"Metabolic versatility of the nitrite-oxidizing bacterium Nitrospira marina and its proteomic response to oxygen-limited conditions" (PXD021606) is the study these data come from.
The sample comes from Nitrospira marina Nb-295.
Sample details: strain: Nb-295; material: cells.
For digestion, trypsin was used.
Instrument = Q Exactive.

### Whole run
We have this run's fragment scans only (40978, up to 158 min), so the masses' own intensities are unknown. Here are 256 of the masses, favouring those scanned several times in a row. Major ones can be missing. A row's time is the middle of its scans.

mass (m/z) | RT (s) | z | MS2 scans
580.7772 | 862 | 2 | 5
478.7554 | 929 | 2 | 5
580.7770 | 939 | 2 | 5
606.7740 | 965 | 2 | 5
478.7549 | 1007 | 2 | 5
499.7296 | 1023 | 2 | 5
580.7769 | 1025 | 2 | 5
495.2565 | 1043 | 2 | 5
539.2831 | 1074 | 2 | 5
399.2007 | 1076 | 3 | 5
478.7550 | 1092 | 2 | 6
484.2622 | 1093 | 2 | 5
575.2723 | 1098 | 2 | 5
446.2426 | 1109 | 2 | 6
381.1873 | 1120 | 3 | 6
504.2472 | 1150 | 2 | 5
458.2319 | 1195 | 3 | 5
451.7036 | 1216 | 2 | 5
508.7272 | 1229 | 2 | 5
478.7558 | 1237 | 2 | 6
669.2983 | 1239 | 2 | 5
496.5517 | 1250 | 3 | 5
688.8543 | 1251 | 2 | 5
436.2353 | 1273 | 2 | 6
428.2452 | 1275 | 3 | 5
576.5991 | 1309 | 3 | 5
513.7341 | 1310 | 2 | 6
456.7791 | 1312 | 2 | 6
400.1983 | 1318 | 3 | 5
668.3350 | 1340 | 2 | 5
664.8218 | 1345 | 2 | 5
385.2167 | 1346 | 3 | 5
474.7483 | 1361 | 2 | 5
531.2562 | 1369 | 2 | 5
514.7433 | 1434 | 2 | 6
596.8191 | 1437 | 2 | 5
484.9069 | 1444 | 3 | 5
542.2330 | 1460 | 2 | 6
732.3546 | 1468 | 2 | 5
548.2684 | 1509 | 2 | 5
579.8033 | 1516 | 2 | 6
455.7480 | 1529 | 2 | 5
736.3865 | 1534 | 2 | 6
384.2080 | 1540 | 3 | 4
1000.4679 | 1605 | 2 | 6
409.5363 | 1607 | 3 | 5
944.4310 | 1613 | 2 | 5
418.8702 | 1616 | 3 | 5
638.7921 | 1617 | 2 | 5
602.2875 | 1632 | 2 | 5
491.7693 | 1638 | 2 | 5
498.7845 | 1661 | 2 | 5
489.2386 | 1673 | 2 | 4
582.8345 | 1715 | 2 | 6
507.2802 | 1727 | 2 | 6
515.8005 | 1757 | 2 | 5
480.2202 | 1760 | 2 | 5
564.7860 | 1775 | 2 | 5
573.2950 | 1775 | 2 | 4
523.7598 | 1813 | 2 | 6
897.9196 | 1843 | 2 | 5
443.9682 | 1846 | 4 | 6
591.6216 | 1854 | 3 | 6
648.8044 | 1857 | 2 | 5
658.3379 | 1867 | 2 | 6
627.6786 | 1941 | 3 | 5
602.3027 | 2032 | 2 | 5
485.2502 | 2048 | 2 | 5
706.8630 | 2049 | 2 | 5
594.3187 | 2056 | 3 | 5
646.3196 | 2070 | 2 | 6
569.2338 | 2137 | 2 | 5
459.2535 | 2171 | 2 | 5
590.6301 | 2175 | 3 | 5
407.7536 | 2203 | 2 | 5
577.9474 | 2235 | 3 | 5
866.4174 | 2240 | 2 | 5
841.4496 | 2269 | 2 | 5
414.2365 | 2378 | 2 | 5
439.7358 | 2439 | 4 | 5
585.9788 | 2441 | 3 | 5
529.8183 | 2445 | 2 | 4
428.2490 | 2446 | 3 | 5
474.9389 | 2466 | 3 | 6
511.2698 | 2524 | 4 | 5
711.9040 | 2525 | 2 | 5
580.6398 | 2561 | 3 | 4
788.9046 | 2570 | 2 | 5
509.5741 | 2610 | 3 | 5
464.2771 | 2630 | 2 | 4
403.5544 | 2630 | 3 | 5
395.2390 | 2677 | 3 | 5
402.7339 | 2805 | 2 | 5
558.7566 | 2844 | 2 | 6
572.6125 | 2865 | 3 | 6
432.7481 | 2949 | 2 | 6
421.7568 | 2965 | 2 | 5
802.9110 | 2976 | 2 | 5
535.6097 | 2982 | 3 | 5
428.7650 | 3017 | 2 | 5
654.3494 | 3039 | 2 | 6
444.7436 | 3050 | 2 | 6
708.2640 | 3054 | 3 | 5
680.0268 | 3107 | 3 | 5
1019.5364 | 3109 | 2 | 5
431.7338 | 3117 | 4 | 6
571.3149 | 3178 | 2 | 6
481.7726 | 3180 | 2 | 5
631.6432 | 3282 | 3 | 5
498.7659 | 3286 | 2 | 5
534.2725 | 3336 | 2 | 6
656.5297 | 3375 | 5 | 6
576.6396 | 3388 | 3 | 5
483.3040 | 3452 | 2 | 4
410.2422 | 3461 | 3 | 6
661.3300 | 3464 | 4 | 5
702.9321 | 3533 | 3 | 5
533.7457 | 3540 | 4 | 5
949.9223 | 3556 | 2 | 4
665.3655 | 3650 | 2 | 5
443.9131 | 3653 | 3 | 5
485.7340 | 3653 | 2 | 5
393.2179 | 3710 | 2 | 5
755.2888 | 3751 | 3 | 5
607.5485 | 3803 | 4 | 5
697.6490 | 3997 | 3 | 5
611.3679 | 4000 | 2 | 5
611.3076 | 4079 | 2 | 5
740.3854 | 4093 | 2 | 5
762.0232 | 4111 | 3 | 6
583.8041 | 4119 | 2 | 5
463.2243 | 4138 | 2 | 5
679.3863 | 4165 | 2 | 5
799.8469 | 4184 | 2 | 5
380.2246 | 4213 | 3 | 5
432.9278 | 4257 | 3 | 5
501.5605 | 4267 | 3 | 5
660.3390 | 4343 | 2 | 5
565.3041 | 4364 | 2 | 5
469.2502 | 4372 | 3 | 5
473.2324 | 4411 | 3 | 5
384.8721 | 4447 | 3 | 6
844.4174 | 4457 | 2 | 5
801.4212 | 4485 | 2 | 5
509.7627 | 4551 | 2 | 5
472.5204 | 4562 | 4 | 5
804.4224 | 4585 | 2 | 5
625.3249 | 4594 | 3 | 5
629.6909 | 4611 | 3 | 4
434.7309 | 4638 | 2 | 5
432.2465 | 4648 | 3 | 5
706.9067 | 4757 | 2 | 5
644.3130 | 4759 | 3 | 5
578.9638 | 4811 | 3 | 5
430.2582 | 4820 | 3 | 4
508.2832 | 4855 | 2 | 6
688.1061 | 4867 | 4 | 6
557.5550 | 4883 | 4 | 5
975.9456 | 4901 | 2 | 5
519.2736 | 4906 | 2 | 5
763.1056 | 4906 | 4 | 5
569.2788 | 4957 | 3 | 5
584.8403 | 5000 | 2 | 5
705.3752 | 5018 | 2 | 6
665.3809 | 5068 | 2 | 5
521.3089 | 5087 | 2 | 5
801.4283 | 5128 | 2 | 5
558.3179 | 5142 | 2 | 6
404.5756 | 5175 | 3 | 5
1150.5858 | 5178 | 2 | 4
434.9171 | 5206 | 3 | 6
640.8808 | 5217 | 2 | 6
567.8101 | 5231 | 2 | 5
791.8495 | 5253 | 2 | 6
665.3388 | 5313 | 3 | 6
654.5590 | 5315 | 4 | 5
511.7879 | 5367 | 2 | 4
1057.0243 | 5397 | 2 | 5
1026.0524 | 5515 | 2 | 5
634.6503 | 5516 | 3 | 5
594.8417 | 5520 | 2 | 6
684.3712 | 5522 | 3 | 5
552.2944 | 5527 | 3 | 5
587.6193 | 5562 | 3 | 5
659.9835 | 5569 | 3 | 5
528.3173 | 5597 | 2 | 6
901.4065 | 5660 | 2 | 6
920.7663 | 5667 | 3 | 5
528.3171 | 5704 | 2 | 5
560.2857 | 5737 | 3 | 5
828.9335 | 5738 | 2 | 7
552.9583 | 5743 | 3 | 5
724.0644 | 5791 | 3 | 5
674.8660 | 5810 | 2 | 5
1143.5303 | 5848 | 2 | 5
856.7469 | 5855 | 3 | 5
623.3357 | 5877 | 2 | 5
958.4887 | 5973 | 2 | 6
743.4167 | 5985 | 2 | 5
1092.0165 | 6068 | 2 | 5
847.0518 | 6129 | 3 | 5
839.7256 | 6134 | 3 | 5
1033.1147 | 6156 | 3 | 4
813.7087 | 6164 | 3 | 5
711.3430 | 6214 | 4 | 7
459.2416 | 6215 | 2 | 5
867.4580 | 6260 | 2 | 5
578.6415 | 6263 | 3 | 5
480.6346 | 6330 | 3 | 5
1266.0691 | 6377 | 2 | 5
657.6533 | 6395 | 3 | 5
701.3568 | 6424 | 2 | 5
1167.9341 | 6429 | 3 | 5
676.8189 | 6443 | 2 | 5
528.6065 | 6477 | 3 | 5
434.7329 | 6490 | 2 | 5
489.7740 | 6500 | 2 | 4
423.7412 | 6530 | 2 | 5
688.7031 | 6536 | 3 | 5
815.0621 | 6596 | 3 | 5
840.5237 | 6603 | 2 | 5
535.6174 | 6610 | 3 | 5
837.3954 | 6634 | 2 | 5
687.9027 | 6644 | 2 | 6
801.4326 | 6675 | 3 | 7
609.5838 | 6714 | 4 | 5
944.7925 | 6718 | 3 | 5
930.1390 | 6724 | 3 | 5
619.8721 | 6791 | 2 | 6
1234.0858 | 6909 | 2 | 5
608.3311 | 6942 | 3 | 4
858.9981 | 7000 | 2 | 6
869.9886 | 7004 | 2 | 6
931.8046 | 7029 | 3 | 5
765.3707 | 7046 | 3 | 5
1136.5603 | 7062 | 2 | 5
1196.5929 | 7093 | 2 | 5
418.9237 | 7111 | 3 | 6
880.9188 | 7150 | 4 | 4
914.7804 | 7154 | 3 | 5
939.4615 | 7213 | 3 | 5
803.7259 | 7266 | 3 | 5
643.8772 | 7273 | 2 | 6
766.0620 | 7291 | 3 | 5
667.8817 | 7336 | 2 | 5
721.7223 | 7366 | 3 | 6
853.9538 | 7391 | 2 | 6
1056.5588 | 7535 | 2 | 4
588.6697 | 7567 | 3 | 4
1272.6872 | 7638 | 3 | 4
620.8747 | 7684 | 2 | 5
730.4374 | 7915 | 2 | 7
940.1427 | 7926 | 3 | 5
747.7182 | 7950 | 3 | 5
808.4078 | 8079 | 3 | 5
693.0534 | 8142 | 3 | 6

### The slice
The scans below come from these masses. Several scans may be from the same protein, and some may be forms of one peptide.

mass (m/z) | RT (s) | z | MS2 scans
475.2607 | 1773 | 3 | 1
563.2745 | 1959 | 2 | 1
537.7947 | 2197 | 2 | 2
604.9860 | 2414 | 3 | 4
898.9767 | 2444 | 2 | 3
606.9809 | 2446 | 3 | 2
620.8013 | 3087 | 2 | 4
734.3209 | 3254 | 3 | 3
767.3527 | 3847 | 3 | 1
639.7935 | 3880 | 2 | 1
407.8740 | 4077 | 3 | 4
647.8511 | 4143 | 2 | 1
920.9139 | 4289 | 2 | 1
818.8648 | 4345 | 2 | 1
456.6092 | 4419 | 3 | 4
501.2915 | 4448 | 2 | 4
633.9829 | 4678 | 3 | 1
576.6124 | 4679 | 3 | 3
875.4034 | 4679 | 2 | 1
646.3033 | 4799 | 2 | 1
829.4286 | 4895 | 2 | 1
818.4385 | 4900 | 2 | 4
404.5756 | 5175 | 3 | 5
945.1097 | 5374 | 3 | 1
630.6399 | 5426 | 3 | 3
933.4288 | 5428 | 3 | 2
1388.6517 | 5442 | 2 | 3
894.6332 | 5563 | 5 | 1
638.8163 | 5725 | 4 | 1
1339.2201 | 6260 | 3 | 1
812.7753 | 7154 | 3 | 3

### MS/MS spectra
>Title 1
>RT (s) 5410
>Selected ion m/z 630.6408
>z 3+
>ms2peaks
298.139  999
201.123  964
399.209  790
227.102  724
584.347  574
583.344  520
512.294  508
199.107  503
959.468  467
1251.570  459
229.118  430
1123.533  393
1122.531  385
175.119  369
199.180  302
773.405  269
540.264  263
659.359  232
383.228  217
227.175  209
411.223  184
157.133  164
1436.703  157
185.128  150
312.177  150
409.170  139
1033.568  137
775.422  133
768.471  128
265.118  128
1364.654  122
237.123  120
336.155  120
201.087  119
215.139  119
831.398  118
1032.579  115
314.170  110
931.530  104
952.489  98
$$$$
Proposed peptides:
#1 VEPEAIEYGENFISHR, almost certain
Peak labels: 157.133 AI-CO internal | 175.119 y1 | 185.128 AI internal | 199.107 EP-CO internal | 201.087 EA internal | 201.123 a2 | 227.102 EP internal | 229.118 b2 | 298.139 PEA internal | 312.177 y2 | 314.170 EAI internal | 399.209 y3 | 411.223 PEAI internal | 512.294 y4 | 540.264 PEAIE internal | 659.359 y5 | 773.405 y6 | 831.398 y14²⁺ | 959.468 y8 | 1122.531 y9 | 1123.533 y9 iso1 | 1251.570 y10 | 1364.654 y11

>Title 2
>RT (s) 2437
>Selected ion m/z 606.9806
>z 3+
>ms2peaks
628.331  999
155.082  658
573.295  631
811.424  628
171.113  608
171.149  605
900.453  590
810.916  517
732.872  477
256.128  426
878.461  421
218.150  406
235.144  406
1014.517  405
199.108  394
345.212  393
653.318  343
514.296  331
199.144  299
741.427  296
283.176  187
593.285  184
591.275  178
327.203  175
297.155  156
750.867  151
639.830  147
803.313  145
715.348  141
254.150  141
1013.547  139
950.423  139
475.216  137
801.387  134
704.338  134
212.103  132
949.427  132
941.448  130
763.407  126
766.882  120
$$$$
Proposed peptides: unknown

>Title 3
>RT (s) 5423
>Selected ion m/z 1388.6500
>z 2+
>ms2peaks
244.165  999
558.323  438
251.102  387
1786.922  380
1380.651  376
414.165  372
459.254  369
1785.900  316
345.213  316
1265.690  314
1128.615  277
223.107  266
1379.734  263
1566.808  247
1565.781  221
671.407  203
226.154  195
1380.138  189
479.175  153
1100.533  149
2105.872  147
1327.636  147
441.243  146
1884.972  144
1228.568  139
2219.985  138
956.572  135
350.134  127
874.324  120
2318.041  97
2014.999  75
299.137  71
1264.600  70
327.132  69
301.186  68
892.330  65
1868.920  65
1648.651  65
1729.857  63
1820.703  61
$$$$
Proposed peptides:
#1 SYYYGEEVGYWNHGDTALIVNTPK, almost certain
Peak labels: 223.107 a2 | 226.154 y2-H2O | 244.165 y2 | 251.102 b2 | 299.137 YY-CO internal | 327.132 YY internal | 345.213 y3 | 350.134 YGE internal | 414.165 b3 | 441.243 y4-H2O | 459.254 y4 | 479.175 YGEE internal | 558.323 y5 | 671.407 y6 | 874.324 b7-H2O | 892.330 b7 | 956.572 y9 | 1100.533 y20²⁺ | 1128.615 y11 | 1265.690 y12 | 1379.734 y13 | 1380.138 precursor-NH3²⁺ | 1380.651 precursor-NH3²⁺ iso1 | 1565.781 y14 | 1648.651 b13 | 1785.900 y16 | 1820.703 b15 | 1884.972 y17 | 2105.872 b18 | 2318.041 b20

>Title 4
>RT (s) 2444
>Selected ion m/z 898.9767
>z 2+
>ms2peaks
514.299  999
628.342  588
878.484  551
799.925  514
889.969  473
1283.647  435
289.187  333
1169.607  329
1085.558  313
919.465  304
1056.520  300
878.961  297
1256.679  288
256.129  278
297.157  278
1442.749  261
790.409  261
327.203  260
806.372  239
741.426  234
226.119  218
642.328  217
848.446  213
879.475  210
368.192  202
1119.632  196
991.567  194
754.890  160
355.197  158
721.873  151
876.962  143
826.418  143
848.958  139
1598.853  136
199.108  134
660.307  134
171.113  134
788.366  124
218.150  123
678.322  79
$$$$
Proposed peptides:
#1 TPGVGEHQLHINPQAAK, about even
#2 TPGVGEHQIHINPQAAK, about even
I/L variants: identical fragment masses.
Peak labels (top candidate): 171.113 a2 | 199.108 b2 | 218.150 y2 | 226.119 PQ internal | 256.129 b3 | 289.187 y3 | 297.157 PQA internal | 327.203 a4 | 355.197 b4 | 368.192 PQAA internal | 514.299 y5 | 628.342 y6 | 642.328 b12²⁺ | 660.307 b7-H2O | 678.322 b7 | 721.873 y13²⁺ | 741.426 y7 | 754.890 b14²⁺ | 788.366 b8-H2O | 790.409 b15²⁺ | 799.925 y15²⁺ | 806.372 b8 | 848.446 y16²⁺ | 878.484 y8 | 889.969 precursor-H2O²⁺ | 919.465 b9 | 991.567 y9 | 1056.520 b10 | 1119.632 y10 | 1169.607 b11 | 1256.679 y11 | 1283.647 b12 | 1442.749 y13 | 1598.853 y15

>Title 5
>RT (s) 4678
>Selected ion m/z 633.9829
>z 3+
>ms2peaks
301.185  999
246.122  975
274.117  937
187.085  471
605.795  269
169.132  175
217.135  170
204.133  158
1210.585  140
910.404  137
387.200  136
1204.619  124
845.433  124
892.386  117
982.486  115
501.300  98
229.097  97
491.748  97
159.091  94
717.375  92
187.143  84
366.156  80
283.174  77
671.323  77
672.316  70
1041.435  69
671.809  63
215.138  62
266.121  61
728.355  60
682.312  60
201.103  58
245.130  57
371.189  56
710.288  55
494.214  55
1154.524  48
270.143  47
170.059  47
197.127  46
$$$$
Proposed peptides:
#1 RSWLM[Oxidation]PMHQTDSLPGK, more likely than not
#2 RSW[Oxidation]LMPMHQTDSLPGK, less likely
These differ only in where the modification sits.
Peak labels (top candidate): 159.091 imm W | 204.133 y2 | 283.174 y3-H2O | 301.185 y3 | 366.156 PMH internal | 387.200 SWL internal | 491.748 y9²⁺ | 494.214 PMHQ internal | 501.300 y5 | 605.795 y11²⁺ | 710.288 PMHQTD internal | 717.375 y7 | 845.433 y8 | 982.486 y9 | 1210.585 y11

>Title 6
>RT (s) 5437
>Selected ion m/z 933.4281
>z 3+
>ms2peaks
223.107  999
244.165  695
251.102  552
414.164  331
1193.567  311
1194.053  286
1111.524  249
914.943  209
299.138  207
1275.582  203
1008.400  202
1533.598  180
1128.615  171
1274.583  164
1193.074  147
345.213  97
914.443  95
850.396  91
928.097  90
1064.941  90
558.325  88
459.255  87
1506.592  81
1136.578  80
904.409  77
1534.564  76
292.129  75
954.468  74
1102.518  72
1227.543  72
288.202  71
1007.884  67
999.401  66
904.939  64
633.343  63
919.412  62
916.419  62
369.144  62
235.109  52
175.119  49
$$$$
Proposed peptides:
#1 SYYYGEEVGYWNHGDTALIVNTPK and a sodium ion in place of a proton (+21.982 Da), position not fixed by the fragments, about even
Peak labels: 223.107 a2 | 244.165 y2 | 251.102 b2 | 345.213 y3 | 414.164 b3 | 459.255 y4 | 558.325 y5 | 633.343 y12²⁺ | 904.409 y23³⁺ | 1007.884 b17²⁺ | 1102.518 y20-H2O²⁺ | 1111.524 y20²⁺ | 1128.615 y11 | 1193.074 y21²⁺ | 1193.567 y21²⁺ iso1 | 1227.543 b21²⁺ | 1274.583 y22²⁺ | 1533.598 b12

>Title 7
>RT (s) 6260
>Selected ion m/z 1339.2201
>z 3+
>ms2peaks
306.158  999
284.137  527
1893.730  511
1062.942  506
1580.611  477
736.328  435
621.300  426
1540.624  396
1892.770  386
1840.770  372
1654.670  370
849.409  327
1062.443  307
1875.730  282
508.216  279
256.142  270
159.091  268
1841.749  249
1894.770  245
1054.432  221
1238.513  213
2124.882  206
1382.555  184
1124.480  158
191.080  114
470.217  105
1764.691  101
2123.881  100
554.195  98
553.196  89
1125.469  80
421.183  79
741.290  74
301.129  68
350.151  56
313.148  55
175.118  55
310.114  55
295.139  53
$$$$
Proposed peptides:
#1 YWNNYTWHGDQDPSQPWWNGTQNC[Carbamidomethyl]D[Methyl]VDLSDM[Oxidation]R, less likely
#2 YWNNYTWHGDQDPSQPWWNGTQNC[Carbamidomethyl]DVD[Methyl]LSDM[Oxidation]R, less likely
#3 YWNNYTWHGDQDPSQPWWNGTQNC[Carbamidomethyl]DVDLSD[Methyl]M[Oxidation]R, less likely
These differ only in where the modification sits.
Peak labels (top candidate): 159.091 imm W | 175.118 y1 | 295.139 PSQ-H2O internal | 310.114 HGD internal | 313.148 PSQ internal | 350.151 b2 | 470.217 PWW internal | 741.290 b5 | 1062.443 y17²⁺ | 1062.942 y17²⁺ iso1 | 1238.513 b19²⁺ | 1382.555 y11 | 1540.624 y13 | 1580.611 b12 | 1654.670 y14 | 1764.691 b14 | 1840.770 y15 | 1875.730 b15-NH3 | 1892.770 b15 | 2123.881 y17 | 2124.882 y17 iso1

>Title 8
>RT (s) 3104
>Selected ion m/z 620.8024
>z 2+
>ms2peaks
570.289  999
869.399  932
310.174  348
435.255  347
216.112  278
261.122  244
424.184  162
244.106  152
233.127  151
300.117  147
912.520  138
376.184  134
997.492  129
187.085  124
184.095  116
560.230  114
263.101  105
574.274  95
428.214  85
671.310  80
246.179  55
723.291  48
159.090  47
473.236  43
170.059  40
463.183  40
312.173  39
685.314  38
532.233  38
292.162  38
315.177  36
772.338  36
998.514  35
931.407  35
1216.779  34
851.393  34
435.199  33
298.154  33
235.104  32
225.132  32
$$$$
Proposed peptides:
#1 GWKPSDPYYK, almost certain
Peak labels: 159.090 imm W | 216.112 a2 | 233.127 PY-CO internal | 244.106 b2 | 261.122 PY internal | 292.162 y2-H2O | 300.117 PSD internal | 310.174 y2 | 315.177 WK internal | 424.184 PYY internal | 428.214 KPSD internal | 435.199 y7²⁺ | 473.236 y3 | 560.230 PSDPY internal | 570.289 y4 | 671.310 b6 | 685.314 y5 | 723.291 PSDPYY internal | 851.393 y7-H2O | 869.399 y7 | 997.492 y8

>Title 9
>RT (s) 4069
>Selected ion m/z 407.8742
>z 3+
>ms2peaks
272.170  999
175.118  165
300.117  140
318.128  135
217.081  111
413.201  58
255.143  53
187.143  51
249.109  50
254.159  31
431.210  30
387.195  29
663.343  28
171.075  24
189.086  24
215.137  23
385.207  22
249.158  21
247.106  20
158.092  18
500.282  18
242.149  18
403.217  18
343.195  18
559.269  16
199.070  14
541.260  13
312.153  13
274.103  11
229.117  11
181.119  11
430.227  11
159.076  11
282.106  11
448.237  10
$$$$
Proposed peptides:
#1 TDTLQYLDPR, almost certain
Peak labels: 158.092 y1-NH3 | 175.118 y1 | 187.143 TL-CO internal | 189.086 a2 | 199.070 b2-H2O | 215.137 TL internal | 217.081 b2 | 229.117 LD internal | 242.149 LQ internal | 254.159 y2-H2O | 255.143 y2-NH3 | 272.170 y2 | 300.117 b3-H2O | 318.128 b3 | 343.195 TLQ internal | 387.195 y3 | 403.217 a4 | 413.201 b4-H2O | 431.210 b4 | 500.282 y4 | 541.260 b5-H2O | 559.269 b5 | 663.343 y5

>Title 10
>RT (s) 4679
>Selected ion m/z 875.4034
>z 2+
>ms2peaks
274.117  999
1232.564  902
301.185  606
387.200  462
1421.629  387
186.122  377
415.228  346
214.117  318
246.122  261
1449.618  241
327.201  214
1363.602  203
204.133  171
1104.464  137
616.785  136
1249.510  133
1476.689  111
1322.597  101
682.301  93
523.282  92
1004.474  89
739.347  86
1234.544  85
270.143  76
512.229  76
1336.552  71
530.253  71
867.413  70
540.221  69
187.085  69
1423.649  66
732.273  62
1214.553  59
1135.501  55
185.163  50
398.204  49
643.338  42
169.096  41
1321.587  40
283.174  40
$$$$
Proposed peptides:
#1 SWLMPMHQTDSLPGK + a sodium ion in place of a proton (+21.982 Da) (site open), highly likely
Peak labels: 186.122 y2-H2O | 204.133 y2 | 246.122 a2 | 274.117 b2 | 283.174 y3-H2O | 301.185 y3 | 387.200 b3 | 616.785 y11²⁺ | 682.301 y12²⁺ | 732.273 PMHQTD[Cation:Na] internal | 867.413 y8 | 1004.474 y9 | 1135.501 y10 | 1214.553 y11-H2O | 1232.564 y11 | 1249.510 b10 | 1363.602 y12 | 1421.629 a12 | 1449.618 b12 | 1476.689 y13

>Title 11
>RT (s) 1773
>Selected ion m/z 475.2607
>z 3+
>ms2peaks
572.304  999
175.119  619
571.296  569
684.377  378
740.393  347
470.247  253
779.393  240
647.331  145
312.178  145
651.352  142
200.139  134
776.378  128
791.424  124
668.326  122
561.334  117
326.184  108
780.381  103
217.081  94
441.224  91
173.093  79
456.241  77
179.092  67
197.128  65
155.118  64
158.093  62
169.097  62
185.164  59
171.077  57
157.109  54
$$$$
Proposed peptides:
#1 KASGIDPALTGTHR, almost certain
Peak labels: 157.109 y1-H2O | 158.093 y1-NH3 | 169.097 PA internal | 175.119 y1 | 200.139 b2 | 312.178 y2 | 326.184 b4-H2O | 470.247 y4 | 571.296 y5 | 572.304 b6 | 651.352 b7-H2O | 684.377 y6 | 740.393 b8

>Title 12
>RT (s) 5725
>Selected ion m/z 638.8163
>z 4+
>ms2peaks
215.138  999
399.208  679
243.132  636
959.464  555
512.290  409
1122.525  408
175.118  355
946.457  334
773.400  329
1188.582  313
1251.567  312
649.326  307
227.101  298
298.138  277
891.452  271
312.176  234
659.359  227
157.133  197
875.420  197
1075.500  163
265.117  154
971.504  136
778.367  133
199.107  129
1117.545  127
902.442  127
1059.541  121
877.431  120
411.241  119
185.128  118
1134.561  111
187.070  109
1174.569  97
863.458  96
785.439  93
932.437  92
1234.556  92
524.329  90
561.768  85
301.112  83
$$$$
Compared with scan 1, this peptide measures about 662.34 Da heavier. Shared peaks include scan 1's y2, y3, y4, y5, y6, y8, y9 and y10. Shifted by that mass: scan 1's b2 to 891.452 (b7 here).
Proposed peptides:
#1 LESYRVE[Methyl]PEAIEYGENFISHR, about even
#2 LESYRVEPE[Methyl]AIEYGENFISHR, less likely
#3 LESYR[Methyl]VEPEAIEYGENFISHR, less likely
These differ only in where the modification sits.
Peak labels (top candidate): 157.133 AI-CO internal | 175.118 y1 | 185.128 AI internal | 187.070 GE internal | 199.107 PE-CO internal | 215.138 a2 | 227.101 PE internal | 243.132 b2 | 298.138 PEA internal | 301.112 GEN internal | 312.176 y2 | 399.208 y3 | 512.290 y4 | 561.768 y9²⁺ | 649.326 b5 | 659.359 y5 | 773.400 y6 | 863.458 a7 | 891.452 b7 | 902.442 y7 | 959.464 y8 | 1117.545 b9 | 1122.525 y9 | 1188.582 b10 | 1251.567 y10

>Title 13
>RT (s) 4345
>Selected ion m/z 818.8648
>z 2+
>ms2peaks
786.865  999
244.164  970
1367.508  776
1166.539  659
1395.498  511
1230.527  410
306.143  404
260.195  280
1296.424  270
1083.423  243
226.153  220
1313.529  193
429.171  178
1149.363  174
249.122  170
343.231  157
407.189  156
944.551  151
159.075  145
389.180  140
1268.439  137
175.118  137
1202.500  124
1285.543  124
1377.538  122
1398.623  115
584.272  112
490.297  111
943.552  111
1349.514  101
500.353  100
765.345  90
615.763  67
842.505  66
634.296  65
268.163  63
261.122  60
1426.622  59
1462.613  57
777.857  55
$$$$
Proposed peptides:
#1 TGFTPGQENEFM[Oxidation]IK with a sodium ion in place of a proton (+21.982 Da); the site is not settled, less likely
#2 TGFTP[Oxidation]GQENEFMIK with a sodium ion in place of a proton (+21.982 Da); the site is not settled, less likely
These differ only in where the modification sits.
Peak labels (top candidate): 159.075 b2 | 260.195 y2 | 306.143 b3 | 343.231 y3-CH4SO | 389.180 b4-H2O | 407.189 b4 | 490.297 y4-CH4SO | 615.763 y10²⁺ | 786.865 precursor-CH4SO²⁺ | 1083.423 b10 | 1166.539 y10-CH4SO | 1230.527 y10 | 1313.529 b12-CH4SO | 1377.538 b12 | 1426.622 b13-CH4SO

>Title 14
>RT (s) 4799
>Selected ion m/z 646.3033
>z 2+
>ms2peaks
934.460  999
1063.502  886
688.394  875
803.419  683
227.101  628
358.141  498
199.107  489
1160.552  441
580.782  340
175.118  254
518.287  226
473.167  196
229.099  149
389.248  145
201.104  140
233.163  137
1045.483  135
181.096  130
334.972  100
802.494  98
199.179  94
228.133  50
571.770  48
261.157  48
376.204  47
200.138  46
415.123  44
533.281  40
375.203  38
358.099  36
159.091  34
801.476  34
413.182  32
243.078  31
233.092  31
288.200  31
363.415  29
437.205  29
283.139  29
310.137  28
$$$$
Proposed peptides:
#1 MPEMDGLETLR, almost certain
Peak labels: 175.118 y1 | 199.107 PE-CO internal | 201.104 a2 | 227.101 PE internal | 229.099 b2 | 288.200 y2 | 358.141 b3 | 389.248 y3 | 473.167 PEMD internal | 518.287 y4 | 571.770 y10-H2O²⁺ | 580.782 y10²⁺ | 688.394 y6 | 803.419 y7 | 934.460 y8 | 1045.483 y9-H2O | 1063.502 y9 | 1160.552 y10

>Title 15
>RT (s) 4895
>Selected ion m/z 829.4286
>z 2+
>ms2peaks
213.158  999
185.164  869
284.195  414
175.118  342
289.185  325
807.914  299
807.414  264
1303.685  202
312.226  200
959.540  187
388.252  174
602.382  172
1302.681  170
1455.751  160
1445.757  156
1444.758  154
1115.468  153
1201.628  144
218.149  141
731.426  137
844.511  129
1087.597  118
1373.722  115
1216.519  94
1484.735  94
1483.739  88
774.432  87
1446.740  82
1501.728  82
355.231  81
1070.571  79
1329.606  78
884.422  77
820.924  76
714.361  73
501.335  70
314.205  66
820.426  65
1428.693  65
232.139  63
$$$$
Proposed peptides:
#1 IVVITPEYNPTAYR and a sodium ion in place of a proton (+21.982 Da), position not fixed by the fragments, about even
Peak labels: 175.118 y1 | 185.164 a2 | 213.158 b2 | 312.226 b3 | 314.205 VIT internal | 774.432 b7 | 820.426 precursor-H2O²⁺ | 820.924 precursor-H2O²⁺ iso1 | 884.422 y7 | 1115.468 y9-NH3 | 1216.519 y10-NH3 | 1329.606 y11-NH3 | 1483.739 b13 | 1484.735 b13 iso1

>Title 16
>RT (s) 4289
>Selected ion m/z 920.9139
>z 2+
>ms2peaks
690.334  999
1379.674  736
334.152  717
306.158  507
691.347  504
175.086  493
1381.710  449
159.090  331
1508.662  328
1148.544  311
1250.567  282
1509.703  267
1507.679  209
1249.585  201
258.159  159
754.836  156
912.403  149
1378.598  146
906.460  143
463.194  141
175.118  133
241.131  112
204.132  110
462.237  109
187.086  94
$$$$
Proposed peptides:
#1 FWEETNESKPMWTR, highly likely
Peak labels: 159.090 imm W | 175.118 y1 | 306.158 a2 | 334.152 b2 | 463.194 b3 | 690.334 y5 | 912.403 precursor-NH3²⁺ | 1148.544 y9 | 1249.585 y10 | 1507.679 y12

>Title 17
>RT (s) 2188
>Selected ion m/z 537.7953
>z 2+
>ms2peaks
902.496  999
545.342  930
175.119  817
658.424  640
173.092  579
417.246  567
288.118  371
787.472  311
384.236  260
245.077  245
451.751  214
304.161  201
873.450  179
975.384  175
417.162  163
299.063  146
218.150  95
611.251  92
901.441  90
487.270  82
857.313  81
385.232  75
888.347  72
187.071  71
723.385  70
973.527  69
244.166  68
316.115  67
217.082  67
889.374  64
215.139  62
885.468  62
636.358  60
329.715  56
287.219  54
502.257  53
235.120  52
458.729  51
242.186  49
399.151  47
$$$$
Proposed peptides:
#1 TAEDLKIER, more likely than not
#2 TADELKIER, less likely
Two adjacent residues could be the other way round.
Peak labels (top candidate): 173.092 b2 | 175.119 y1 | 217.082 ED-CO internal | 242.186 LK internal | 245.077 ED internal | 304.161 y2 | 316.115 AED internal | 329.715 y5²⁺ | 399.151 b4-H2O | 417.162 b4 | 417.246 y3 | 451.751 y7²⁺ | 487.270 y8²⁺ | 545.342 y4 | 658.424 y5 | 885.468 y7-NH3 | 902.496 y7 | 973.527 y8

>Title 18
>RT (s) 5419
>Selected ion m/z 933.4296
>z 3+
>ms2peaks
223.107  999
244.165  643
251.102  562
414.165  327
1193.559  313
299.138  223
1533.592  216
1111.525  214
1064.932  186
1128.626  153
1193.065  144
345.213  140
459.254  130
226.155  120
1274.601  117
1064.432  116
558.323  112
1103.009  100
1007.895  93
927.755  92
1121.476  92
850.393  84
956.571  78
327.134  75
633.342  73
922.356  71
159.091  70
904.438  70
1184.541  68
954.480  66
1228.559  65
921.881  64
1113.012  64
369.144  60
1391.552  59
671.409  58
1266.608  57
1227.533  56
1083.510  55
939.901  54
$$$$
Against scan 3, this peptide measures about 21.98 Da heavier. The peaks in common include that scan's b3, y2, y3, y4, y5, y6, y9 and y11. Moved by the same mass, divided by the ion's charge: scan 3's y20²⁺ to 1111.525.
Proposed peptides:
#1 SYYYGEEVGYWNHGDTALIVNTPK with a sodium ion in place of a proton (+21.982 Da); the site is not settled, highly likely
Peak labels: 159.091 imm W | 223.107 a2 | 226.155 y2-H2O | 244.165 y2 | 251.102 b2 | 299.138 YY-CO internal | 327.134 YY internal | 345.213 y3 | 414.165 b3 | 459.254 y4 | 558.323 y5 | 633.342 y12²⁺ | 671.409 y6 | 927.755 precursor-NH3³⁺ | 956.571 y9 | 1007.895 b17²⁺ | 1064.432 b18²⁺ | 1064.932 b18²⁺ iso1 | 1103.009 y20-NH3²⁺ | 1111.525 y20²⁺ | 1128.626 y11 | 1184.541 y21-NH3²⁺ | 1193.065 y21²⁺ | 1193.559 y21²⁺ iso1 | 1227.533 b21²⁺ | 1274.601 y22²⁺ | 1533.592 b12

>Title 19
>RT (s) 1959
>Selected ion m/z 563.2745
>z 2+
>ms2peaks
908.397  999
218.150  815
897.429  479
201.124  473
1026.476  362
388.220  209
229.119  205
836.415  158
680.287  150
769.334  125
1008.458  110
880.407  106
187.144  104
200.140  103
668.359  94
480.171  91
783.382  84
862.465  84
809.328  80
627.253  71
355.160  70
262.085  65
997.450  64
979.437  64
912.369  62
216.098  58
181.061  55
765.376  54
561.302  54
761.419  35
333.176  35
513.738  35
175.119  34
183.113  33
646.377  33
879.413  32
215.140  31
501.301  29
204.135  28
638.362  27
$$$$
Proposed peptides:
#1 VENDTIVDAK + a sodium ion in place of a proton (+21.982 Da) (site open), highly likely
Peak labels: 187.144 TI-CO internal | 200.140 y2-H2O | 201.124 a2 | 215.140 TI internal | 218.150 y2 | 229.119 b2 | 333.176 y3 | 480.171 b4 | 513.738 y9²⁺ | 646.377 y6 | 765.376 y7-H2O | 783.382 y7 | 879.413 y8-H2O | 880.407 y8-NH3 | 897.429 y8 | 908.397 b8 | 979.437 b9 | 1008.458 y9-H2O | 1026.476 y9

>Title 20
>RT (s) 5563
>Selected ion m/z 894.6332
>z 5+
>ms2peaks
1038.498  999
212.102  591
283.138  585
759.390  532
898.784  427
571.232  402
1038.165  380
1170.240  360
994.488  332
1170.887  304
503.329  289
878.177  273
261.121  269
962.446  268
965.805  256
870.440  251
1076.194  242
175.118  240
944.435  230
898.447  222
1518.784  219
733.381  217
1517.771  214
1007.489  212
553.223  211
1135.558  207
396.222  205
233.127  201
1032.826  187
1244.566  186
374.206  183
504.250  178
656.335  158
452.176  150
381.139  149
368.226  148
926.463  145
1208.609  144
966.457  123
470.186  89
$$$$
Proposed peptides:
#1 GPEC[Carbamidomethyl]TPYLPNAIM[Oxidation]TTNPYVRPDDYGIPITAQHHDDKTVR, about even
Peak labels: 175.118 y1 | 283.138 PNA internal | 374.206 PYL internal | 396.222 LPNA internal | 503.329 y4 | 504.250 y8²⁺ | 656.335 PYLPNA internal | 733.381 y6 | 759.390 y13²⁺ | 870.440 y7 | 898.447 y23³⁺ | 898.784 y23³⁺ iso1 | 1007.489 y8 | 1135.558 y9 | 1208.609 y21-NH3²⁺ | 1517.771 y13 | 1518.784 y13 iso1

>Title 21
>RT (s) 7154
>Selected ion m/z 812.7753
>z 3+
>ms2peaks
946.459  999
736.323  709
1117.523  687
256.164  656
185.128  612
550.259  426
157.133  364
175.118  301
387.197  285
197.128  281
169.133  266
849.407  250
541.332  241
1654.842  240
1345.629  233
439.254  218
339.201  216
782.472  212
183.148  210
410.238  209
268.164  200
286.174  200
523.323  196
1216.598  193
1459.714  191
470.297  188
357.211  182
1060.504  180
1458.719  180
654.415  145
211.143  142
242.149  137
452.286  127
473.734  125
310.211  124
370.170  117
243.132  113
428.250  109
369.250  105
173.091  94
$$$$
Proposed peptides:
#1 ALALTALQPVVE[Methyl]VGNPLGEYPDR, more likely than not
Peak labels: 157.133 a2 | 169.133 PV-CO internal | 173.091 TA internal | 175.118 y1 | 183.148 PL-CO internal | 185.128 b2 | 197.128 PV internal | 211.143 PL internal | 242.149 LQ internal | 243.132 VE[Methyl] internal | 256.164 b3 | 268.164 PLG internal | 286.174 ALT internal | 339.201 LQP internal | 357.211 ALTA internal | 369.250 b4 | 370.170 y3-NH3 | 387.197 y3 | 410.238 ALQP internal | 439.254 PVVE[Methyl] internal | 452.286 b5-H2O | 470.297 b5 | 473.734 y8²⁺ | 523.323 b6-H2O | 541.332 b6 | 550.259 y4 | 654.415 b7 | 736.323 y6 | 782.472 b8 | 849.407 y7 | 946.459 y8 | 1060.504 y9 | 1117.523 y10 | 1216.598 y11 | 1458.719 y13 | 1459.714 y13 iso1 | 1654.842 y15

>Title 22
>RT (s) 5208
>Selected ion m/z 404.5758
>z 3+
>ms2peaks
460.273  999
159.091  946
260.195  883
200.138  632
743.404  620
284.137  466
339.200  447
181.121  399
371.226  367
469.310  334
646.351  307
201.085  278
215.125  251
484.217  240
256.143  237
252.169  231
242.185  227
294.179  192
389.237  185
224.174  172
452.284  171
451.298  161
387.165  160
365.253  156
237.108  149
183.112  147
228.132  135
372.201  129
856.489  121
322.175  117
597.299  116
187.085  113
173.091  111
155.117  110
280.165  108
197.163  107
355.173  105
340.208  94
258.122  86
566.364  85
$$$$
Proposed peptides:
#1 NIKLPWAEIK, almost certain
Peak labels: 159.091 imm W | 173.091 AE-CO internal | 200.138 a2 | 201.085 AE internal | 228.132 b2 | 242.185 y2-H2O | 256.143 PW-CO internal | 258.122 WA internal | 260.195 y2 | 284.137 PW internal | 339.200 b3-NH3 | 355.173 PWA internal | 371.226 y3-H2O | 372.201 y6²⁺ | 387.165 WAE internal | 389.237 y3 | 451.298 b4-H2O | 452.284 b4-NH3 | 460.273 y4 | 469.310 b4 | 484.217 PWAE internal | 566.364 b5 | 597.299 PWAEI internal | 646.351 y5 | 743.404 y6 | 856.489 y7

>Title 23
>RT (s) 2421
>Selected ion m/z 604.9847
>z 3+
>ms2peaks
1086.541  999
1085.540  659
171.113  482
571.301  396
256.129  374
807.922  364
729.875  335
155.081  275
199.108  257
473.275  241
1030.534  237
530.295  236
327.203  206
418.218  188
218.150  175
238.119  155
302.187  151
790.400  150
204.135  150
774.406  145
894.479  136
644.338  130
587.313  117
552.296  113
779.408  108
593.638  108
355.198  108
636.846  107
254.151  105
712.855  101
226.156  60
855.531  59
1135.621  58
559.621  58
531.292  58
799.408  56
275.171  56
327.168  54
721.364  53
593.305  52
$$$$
Proposed peptides:
#1 TPGVGEHQLHINP[Oxidation]QAAK, less likely
#2 TPGVGEHQIHINP[Oxidation]QAAK, less likely
I/L variants: identical fragment masses.
Peak labels (top candidate): 171.113 a2 | 199.108 b2 | 218.150 y2 | 238.119 b3-H2O | 254.151 PGV internal | 256.129 b3 | 327.203 a4 | 355.198 b4 | 530.295 y5 | 571.301 y16³⁺ | 636.846 y11²⁺ | 644.338 y6 | 721.364 y13-NH3²⁺ | 729.875 y13²⁺ | 779.408 y14²⁺ | 799.408 y15-NH3²⁺ | 807.922 y15²⁺ | 894.479 y8 | 1135.621 y10

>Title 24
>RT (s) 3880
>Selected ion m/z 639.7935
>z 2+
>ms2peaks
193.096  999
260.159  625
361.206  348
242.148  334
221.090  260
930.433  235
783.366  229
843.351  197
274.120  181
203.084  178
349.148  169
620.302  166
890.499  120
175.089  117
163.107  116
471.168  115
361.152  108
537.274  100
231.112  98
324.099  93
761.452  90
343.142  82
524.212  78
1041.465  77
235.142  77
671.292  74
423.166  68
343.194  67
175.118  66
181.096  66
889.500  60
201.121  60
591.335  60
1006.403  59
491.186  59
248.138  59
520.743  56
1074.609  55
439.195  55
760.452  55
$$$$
Proposed peptides:
#1 GYQFYC[Carbamidomethyl]VTP[Oxidation]K, more likely than not
Peak labels: 193.096 a2 | 201.121 VT internal | 221.090 b2 | 242.148 y2-H2O | 260.159 y2 | 324.099 YC[Carbamidomethyl] internal | 343.142 C[Carbamidomethyl]VT-H2O internal | 343.194 y3-H2O | 349.148 b3 | 361.152 C[Carbamidomethyl]VT internal | 361.206 y3 | 423.166 YC[Carbamidomethyl]V internal | 439.195 YQF internal | 471.168 FYC[Carbamidomethyl] internal | 520.743 y8-H2O²⁺ | 524.212 YC[Carbamidomethyl]VT internal | 620.302 y5 | 783.366 y6 | 930.433 y7 | 1041.465 y8-NH3

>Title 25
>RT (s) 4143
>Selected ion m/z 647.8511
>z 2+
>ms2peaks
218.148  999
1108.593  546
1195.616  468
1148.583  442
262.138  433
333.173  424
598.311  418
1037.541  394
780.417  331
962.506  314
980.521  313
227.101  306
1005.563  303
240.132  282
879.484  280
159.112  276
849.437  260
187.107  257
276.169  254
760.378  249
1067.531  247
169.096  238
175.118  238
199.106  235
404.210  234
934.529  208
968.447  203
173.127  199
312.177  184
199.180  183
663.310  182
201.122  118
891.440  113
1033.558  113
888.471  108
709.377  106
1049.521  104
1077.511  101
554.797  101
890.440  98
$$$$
Proposed peptides: no reliable match

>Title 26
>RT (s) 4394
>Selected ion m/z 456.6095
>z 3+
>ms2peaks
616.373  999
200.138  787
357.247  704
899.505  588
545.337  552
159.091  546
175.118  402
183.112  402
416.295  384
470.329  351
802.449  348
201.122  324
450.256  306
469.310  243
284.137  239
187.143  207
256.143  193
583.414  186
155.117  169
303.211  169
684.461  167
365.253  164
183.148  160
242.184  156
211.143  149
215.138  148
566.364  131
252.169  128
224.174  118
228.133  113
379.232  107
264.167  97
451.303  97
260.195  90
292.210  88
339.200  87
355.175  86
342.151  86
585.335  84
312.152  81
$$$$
Compared with scan 22, this peptide measures about 156.10 Da heavier. Shared peaks include that scan's b2, b4 and b5. Shifted by that mass: scan 22's y2 to 416.295 (y3 here), y3 to 545.337 (y4 here), y4 to 616.373 (y5 here), y5 to 802.449 (y6 here), y6 to 899.505 (y7 here).
Proposed peptides:
#1 NIKLPWAEIKR, almost certain
Peak labels: 159.091 imm W | 175.118 y1 | 183.148 LP-CO internal | 200.138 a2 | 211.143 LP internal | 228.133 b2 | 242.184 IK internal | 256.143 PW-CO internal | 264.167 y4-H2O²⁺ | 284.137 PW internal | 303.211 y2 | 339.200 b3-NH3 | 355.175 PWA internal | 416.295 y3 | 450.256 y7²⁺ | 451.303 b4-H2O | 469.310 b4 | 545.337 y4 | 566.364 b5 | 616.373 y5 | 802.449 y6 | 899.505 y7

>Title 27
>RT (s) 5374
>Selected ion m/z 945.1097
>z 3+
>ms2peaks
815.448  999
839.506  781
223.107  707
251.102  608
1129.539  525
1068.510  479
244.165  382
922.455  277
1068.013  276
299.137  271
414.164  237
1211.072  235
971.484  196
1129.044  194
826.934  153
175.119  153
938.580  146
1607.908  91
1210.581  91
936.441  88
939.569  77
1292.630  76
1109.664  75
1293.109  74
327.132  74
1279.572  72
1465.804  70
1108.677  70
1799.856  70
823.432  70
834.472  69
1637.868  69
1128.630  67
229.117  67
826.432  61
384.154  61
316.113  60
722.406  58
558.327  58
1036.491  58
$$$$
Proposed peptides:
#1 SYYYGEEVGYWNH[Carbamidomethyl]GDTALIVNTPK, less likely
Peak labels: 223.107 a2 | 244.165 y2 | 251.102 b2 | 316.113 GEE internal | 384.154 YYG internal | 414.164 b3 | 558.327 y5 | 938.580 y9-H2O | 971.484 y17²⁺ | 1128.630 y11 | 1129.044 y20²⁺ | 1210.581 y21²⁺

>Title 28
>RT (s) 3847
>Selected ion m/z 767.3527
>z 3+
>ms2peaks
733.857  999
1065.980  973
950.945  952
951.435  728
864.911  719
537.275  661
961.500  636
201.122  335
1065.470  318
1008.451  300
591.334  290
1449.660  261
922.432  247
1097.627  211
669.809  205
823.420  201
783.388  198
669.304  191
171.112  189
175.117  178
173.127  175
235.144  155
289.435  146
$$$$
Proposed peptides: unidentified

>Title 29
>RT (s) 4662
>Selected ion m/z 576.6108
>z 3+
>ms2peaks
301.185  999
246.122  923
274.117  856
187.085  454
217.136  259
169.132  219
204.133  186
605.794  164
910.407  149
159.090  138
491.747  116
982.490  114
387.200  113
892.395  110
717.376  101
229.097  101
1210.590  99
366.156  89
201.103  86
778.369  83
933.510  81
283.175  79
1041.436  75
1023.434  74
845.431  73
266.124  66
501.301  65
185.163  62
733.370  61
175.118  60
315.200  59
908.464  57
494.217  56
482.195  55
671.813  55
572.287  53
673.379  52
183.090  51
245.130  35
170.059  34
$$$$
Against scan 10, this peptide measures about 21.98 Da lighter. The peaks in common include scan 10's b2, b3, y2 and y3. Moved by the same mass, divided by the ion's charge: scan 10's y8 to 845.431, y9 to 982.490, y11 to 1210.590, y11²⁺ to 605.794.
Proposed peptides:
#1 SWLMPMHQTDSLPGK, almost certain
Peak labels: 159.090 imm W | 204.133 y2 | 217.136 LM-CO internal | 245.130 LM internal | 246.122 a2 | 266.124 HQ internal | 274.117 b2 | 283.175 y3-H2O | 301.185 y3 | 366.156 PMH internal | 387.200 b3 | 482.195 HQTD internal | 491.747 y9²⁺ | 494.217 PMHQ internal | 501.301 y5 | 605.794 y11²⁺ | 717.376 y7 | 845.431 y8 | 982.490 y9 | 1210.590 y11

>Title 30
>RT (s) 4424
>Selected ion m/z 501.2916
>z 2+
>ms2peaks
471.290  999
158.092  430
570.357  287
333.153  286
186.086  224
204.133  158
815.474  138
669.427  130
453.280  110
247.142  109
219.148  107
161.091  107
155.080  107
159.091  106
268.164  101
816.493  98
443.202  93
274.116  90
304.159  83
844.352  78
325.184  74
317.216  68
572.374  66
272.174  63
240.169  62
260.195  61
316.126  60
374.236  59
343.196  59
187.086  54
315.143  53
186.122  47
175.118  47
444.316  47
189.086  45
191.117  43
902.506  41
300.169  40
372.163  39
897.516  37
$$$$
Proposed peptides:
#1 NAFVVPGIGK, almost certain
Peak labels: 155.080 PG internal | 158.092 a2 | 186.086 b2 | 186.122 y2-H2O | 204.133 y2 | 219.148 FV-CO internal | 247.142 FV internal | 268.164 PGI internal | 315.143 b3-H2O | 316.126 b3-NH3 | 317.216 y3 | 325.184 PGIG internal | 333.153 b3 | 374.236 y4 | 471.290 y5 | 570.357 y6 | 669.427 y7 | 816.493 y8

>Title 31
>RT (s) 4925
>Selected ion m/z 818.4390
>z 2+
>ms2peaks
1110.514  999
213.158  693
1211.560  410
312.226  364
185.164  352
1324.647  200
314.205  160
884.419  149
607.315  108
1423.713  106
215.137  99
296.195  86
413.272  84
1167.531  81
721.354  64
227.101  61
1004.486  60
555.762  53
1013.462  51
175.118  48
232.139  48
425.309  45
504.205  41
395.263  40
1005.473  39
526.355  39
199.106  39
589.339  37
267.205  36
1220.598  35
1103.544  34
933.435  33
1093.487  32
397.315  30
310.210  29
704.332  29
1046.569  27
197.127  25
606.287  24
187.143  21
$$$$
Proposed peptides:
#1 IVVITPEYNPTAYR, almost certain
Peak labels: 175.118 y1 | 185.164 a2 | 187.143 IT-CO internal | 197.127 IT-H2O internal | 199.106 TP internal | 213.158 b2 | 215.137 IT internal | 227.101 PE internal | 296.195 VIT-H2O internal | 312.226 b3 | 314.205 VIT internal | 397.315 a4 | 413.272 VVIT internal | 425.309 b4 | 504.205 PEYN internal | 526.355 b5 | 555.762 y9²⁺ | 606.287 y10²⁺ | 607.315 y5 | 704.332 y6-NH3 | 721.354 y6 | 884.419 y7 | 1013.462 y8 | 1093.487 y9-NH3 | 1110.514 y9 | 1211.560 y10 | 1324.647 y11 | 1423.713 y12

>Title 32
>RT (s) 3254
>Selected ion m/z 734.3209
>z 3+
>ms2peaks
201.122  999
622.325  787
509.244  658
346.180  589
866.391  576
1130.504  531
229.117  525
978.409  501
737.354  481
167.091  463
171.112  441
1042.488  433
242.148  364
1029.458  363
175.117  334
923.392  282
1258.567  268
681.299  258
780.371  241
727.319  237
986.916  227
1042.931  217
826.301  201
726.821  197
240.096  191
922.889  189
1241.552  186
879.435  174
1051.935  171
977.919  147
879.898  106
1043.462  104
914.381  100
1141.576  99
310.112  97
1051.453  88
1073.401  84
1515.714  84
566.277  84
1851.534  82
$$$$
Proposed peptides:
#1 VEQNYDH[Carbamidomethyl]QTYEDLYGNR, highly likely
Peak labels: 175.117 y1 | 201.122 a2 | 229.117 b2 | 310.112 DH[Carbamidomethyl] internal | 346.180 y3 | 509.244 y4 | 622.325 y5 | 726.821 y11²⁺ | 727.319 y11²⁺ iso1 | 737.354 y6 | 866.391 y7 | 914.381 y14-NH3²⁺ | 922.889 y14²⁺ | 923.392 y14²⁺ iso1 | 977.919 y15-H2O²⁺ | 978.409 y15-NH3²⁺ | 986.916 y15²⁺ | 1029.458 y8 | 1042.931 y16-NH3²⁺ | 1051.453 y16²⁺ | 1130.504 y9 | 1241.552 y10-NH3 | 1258.567 y10

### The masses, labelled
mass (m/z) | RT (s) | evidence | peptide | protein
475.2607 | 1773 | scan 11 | KASGIDPALTGTHR | a variant or close relative of Putative Nitrite oxidoreductase, alpha subunit (A0A0K2GIJ5)
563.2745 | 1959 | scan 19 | VENDTIVDAK with a sodium ion in place of a proton (+21.982 Da) (unlocalised) | a variant or close relative of iscU
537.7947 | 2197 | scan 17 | TAEDLKIER (uncertain) | ntrX, if the peptide is right
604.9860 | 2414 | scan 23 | TPGVGEHQLHINP[Oxidation]QAAK (only a guess) | Putative Nitrite oxidoreductase, alpha subunit (A0A0K2GIJ5), if the peptide is right
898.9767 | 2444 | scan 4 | TPGVGEHQLHINPQAAK (I or L uncertain) | Putative Nitrite oxidoreductase, alpha subunit (A0A0K2GIJ5)
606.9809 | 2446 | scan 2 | unassigned | -
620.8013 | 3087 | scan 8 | GWKPSDPYYK | Putative Nitrite oxidoreductase, alpha subunit (A0A0K2GIJ5)
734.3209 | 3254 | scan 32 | VEQNYDH[Carbamidomethyl]QTYEDLYGNR | Putative Nitrite oxidoreductase, alpha subunit (A0A0K2GIJ5)
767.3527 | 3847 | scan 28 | unassigned | -
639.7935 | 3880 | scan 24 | GYQFYC[Carbamidomethyl]VTP[Oxidation]K (uncertain) | Putative Nitrite oxidoreductase, alpha subunit (A0A0K2GIJ5), if the peptide is right
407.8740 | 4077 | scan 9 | TDTLQYLDPR | Putative Nitrite oxidoreductase, alpha subunit (A0A0K2GIJ5)
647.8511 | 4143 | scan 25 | unassigned | -
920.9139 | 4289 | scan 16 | FWEETNESKPMWTR | Putative Nitrite oxidoreductase, alpha subunit (A0A0K2GIJ5)
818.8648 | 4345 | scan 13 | TGFTPGQENEFM[Oxidation]IK and a sodium ion in place of a proton (+21.982 Da), position not fixed by the fragments (only a guess) | Putative Nitrite oxidoreductase, alpha subunit (A0A0K2GIJ5), if the peptide is right
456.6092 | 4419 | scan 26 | NIKLPWAEIKR | a variant or close relative of Putative Nitrite oxidoreductase, alpha subunit (A0A0K2GIJ5)
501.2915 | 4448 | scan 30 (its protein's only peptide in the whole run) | NAFVVPGIGK | Viral histone-like protein (A0ABM8QVZ9) (rests on one peptide)
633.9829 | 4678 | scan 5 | RSWLM[Oxidation]PMHQTDSLPGK (site uncertain) | Putative Nitrite oxidoreductase, alpha subunit (A0A0K2GIJ5)
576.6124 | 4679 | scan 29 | SWLMPMHQTDSLPGK | Putative Nitrite oxidoreductase, alpha subunit (A0A0K2GIJ5)
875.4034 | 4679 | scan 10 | SWLMPMHQTDSLPGK with a sodium ion in place of a proton (+21.982 Da) (unlocalised) | Putative Nitrite oxidoreductase, alpha subunit (A0A0K2GIJ5)
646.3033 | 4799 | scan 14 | MPEMDGLETLR | ntrX
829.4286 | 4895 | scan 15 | IVVITPEYNPTAYR and a sodium ion in place of a proton (+21.982 Da), position not fixed by the fragments (only a guess) | a variant or close relative of Putative Nitrite oxidoreductase, alpha subunit (A0A0K2GIJ5), if the peptide is right
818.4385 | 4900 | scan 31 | IVVITPEYNPTAYR | a variant or close relative of Putative Nitrite oxidoreductase, alpha subunit (A0A0K2GIJ5)
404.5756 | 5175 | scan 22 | NIKLPWAEIK | a variant or close relative of Putative Nitrite oxidoreductase, alpha subunit (A0A0K2GIJ5)
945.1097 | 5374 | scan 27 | SYYYGEEVGYWNH[Carbamidomethyl]GDTALIVNTPK (only a guess) | Putative Nitrite oxidoreductase, alpha subunit (A0A0K2GIJ5), if the peptide is right
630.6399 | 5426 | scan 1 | VEPEAIEYGENFISHR | a variant or close relative of Putative Nitrite oxidoreductase, alpha subunit (A0A0K2GIJ5)
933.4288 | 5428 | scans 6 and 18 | SYYYGEEVGYWNHGDTALIVNTPK with a sodium ion in place of a proton (+21.982 Da) (unlocalised) | Putative Nitrite oxidoreductase, alpha subunit (A0A0K2GIJ5)
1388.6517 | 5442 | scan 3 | SYYYGEEVGYWNHGDTALIVNTPK | Putative Nitrite oxidoreductase, alpha subunit (A0A0K2GIJ5)
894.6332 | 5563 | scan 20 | GPEC[Carbamidomethyl]TPYLPNAIM[Oxidation]TTNPYVRPDDYGIPITAQHHDDKTVR (only a guess) | a variant or close relative of Putative Nitrite oxidoreductase, alpha subunit (A0A0K2GIJ5), if the peptide is right
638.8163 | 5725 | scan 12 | LESYRVE[Methyl]PEAIEYGENFISHR (site uncertain) | a variant or close relative of Putative Nitrite oxidoreductase, alpha subunit (A0A0K2GIJ5)
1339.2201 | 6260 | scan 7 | YWNNYTWHGDQDPSQPWWNGTQNC[Carbamidomethyl]D[Methyl]VDLSDM[Oxidation]R (only a guess) | a variant or close relative of Putative Nitrite oxidoreductase, alpha subunit (A0A0K2GIJ5), if the peptide is right
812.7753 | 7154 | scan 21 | ALALTALQPVVE[Methyl]VGNPLGEYPDR (uncertain) | a variant or close relative of Putative Nitrite oxidoreductase, alpha subunit (A0A0K2GIJ5), if the peptide is right

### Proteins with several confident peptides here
- Scans 1, 3, 4, 5, 8, 9, 10, 11, 12, 16, 18, 22, 26, 29, 31 and 32: 14 peptides of Putative Nitrite oxidoreductase, alpha subunit (NITMOv2_4033, A0A0K2GIJ5, Nitrospira moscoviensis) or of its close relatives. Scans 6, 7, 13, 15, 20, 21, 23, 24 and 27 may belong here too.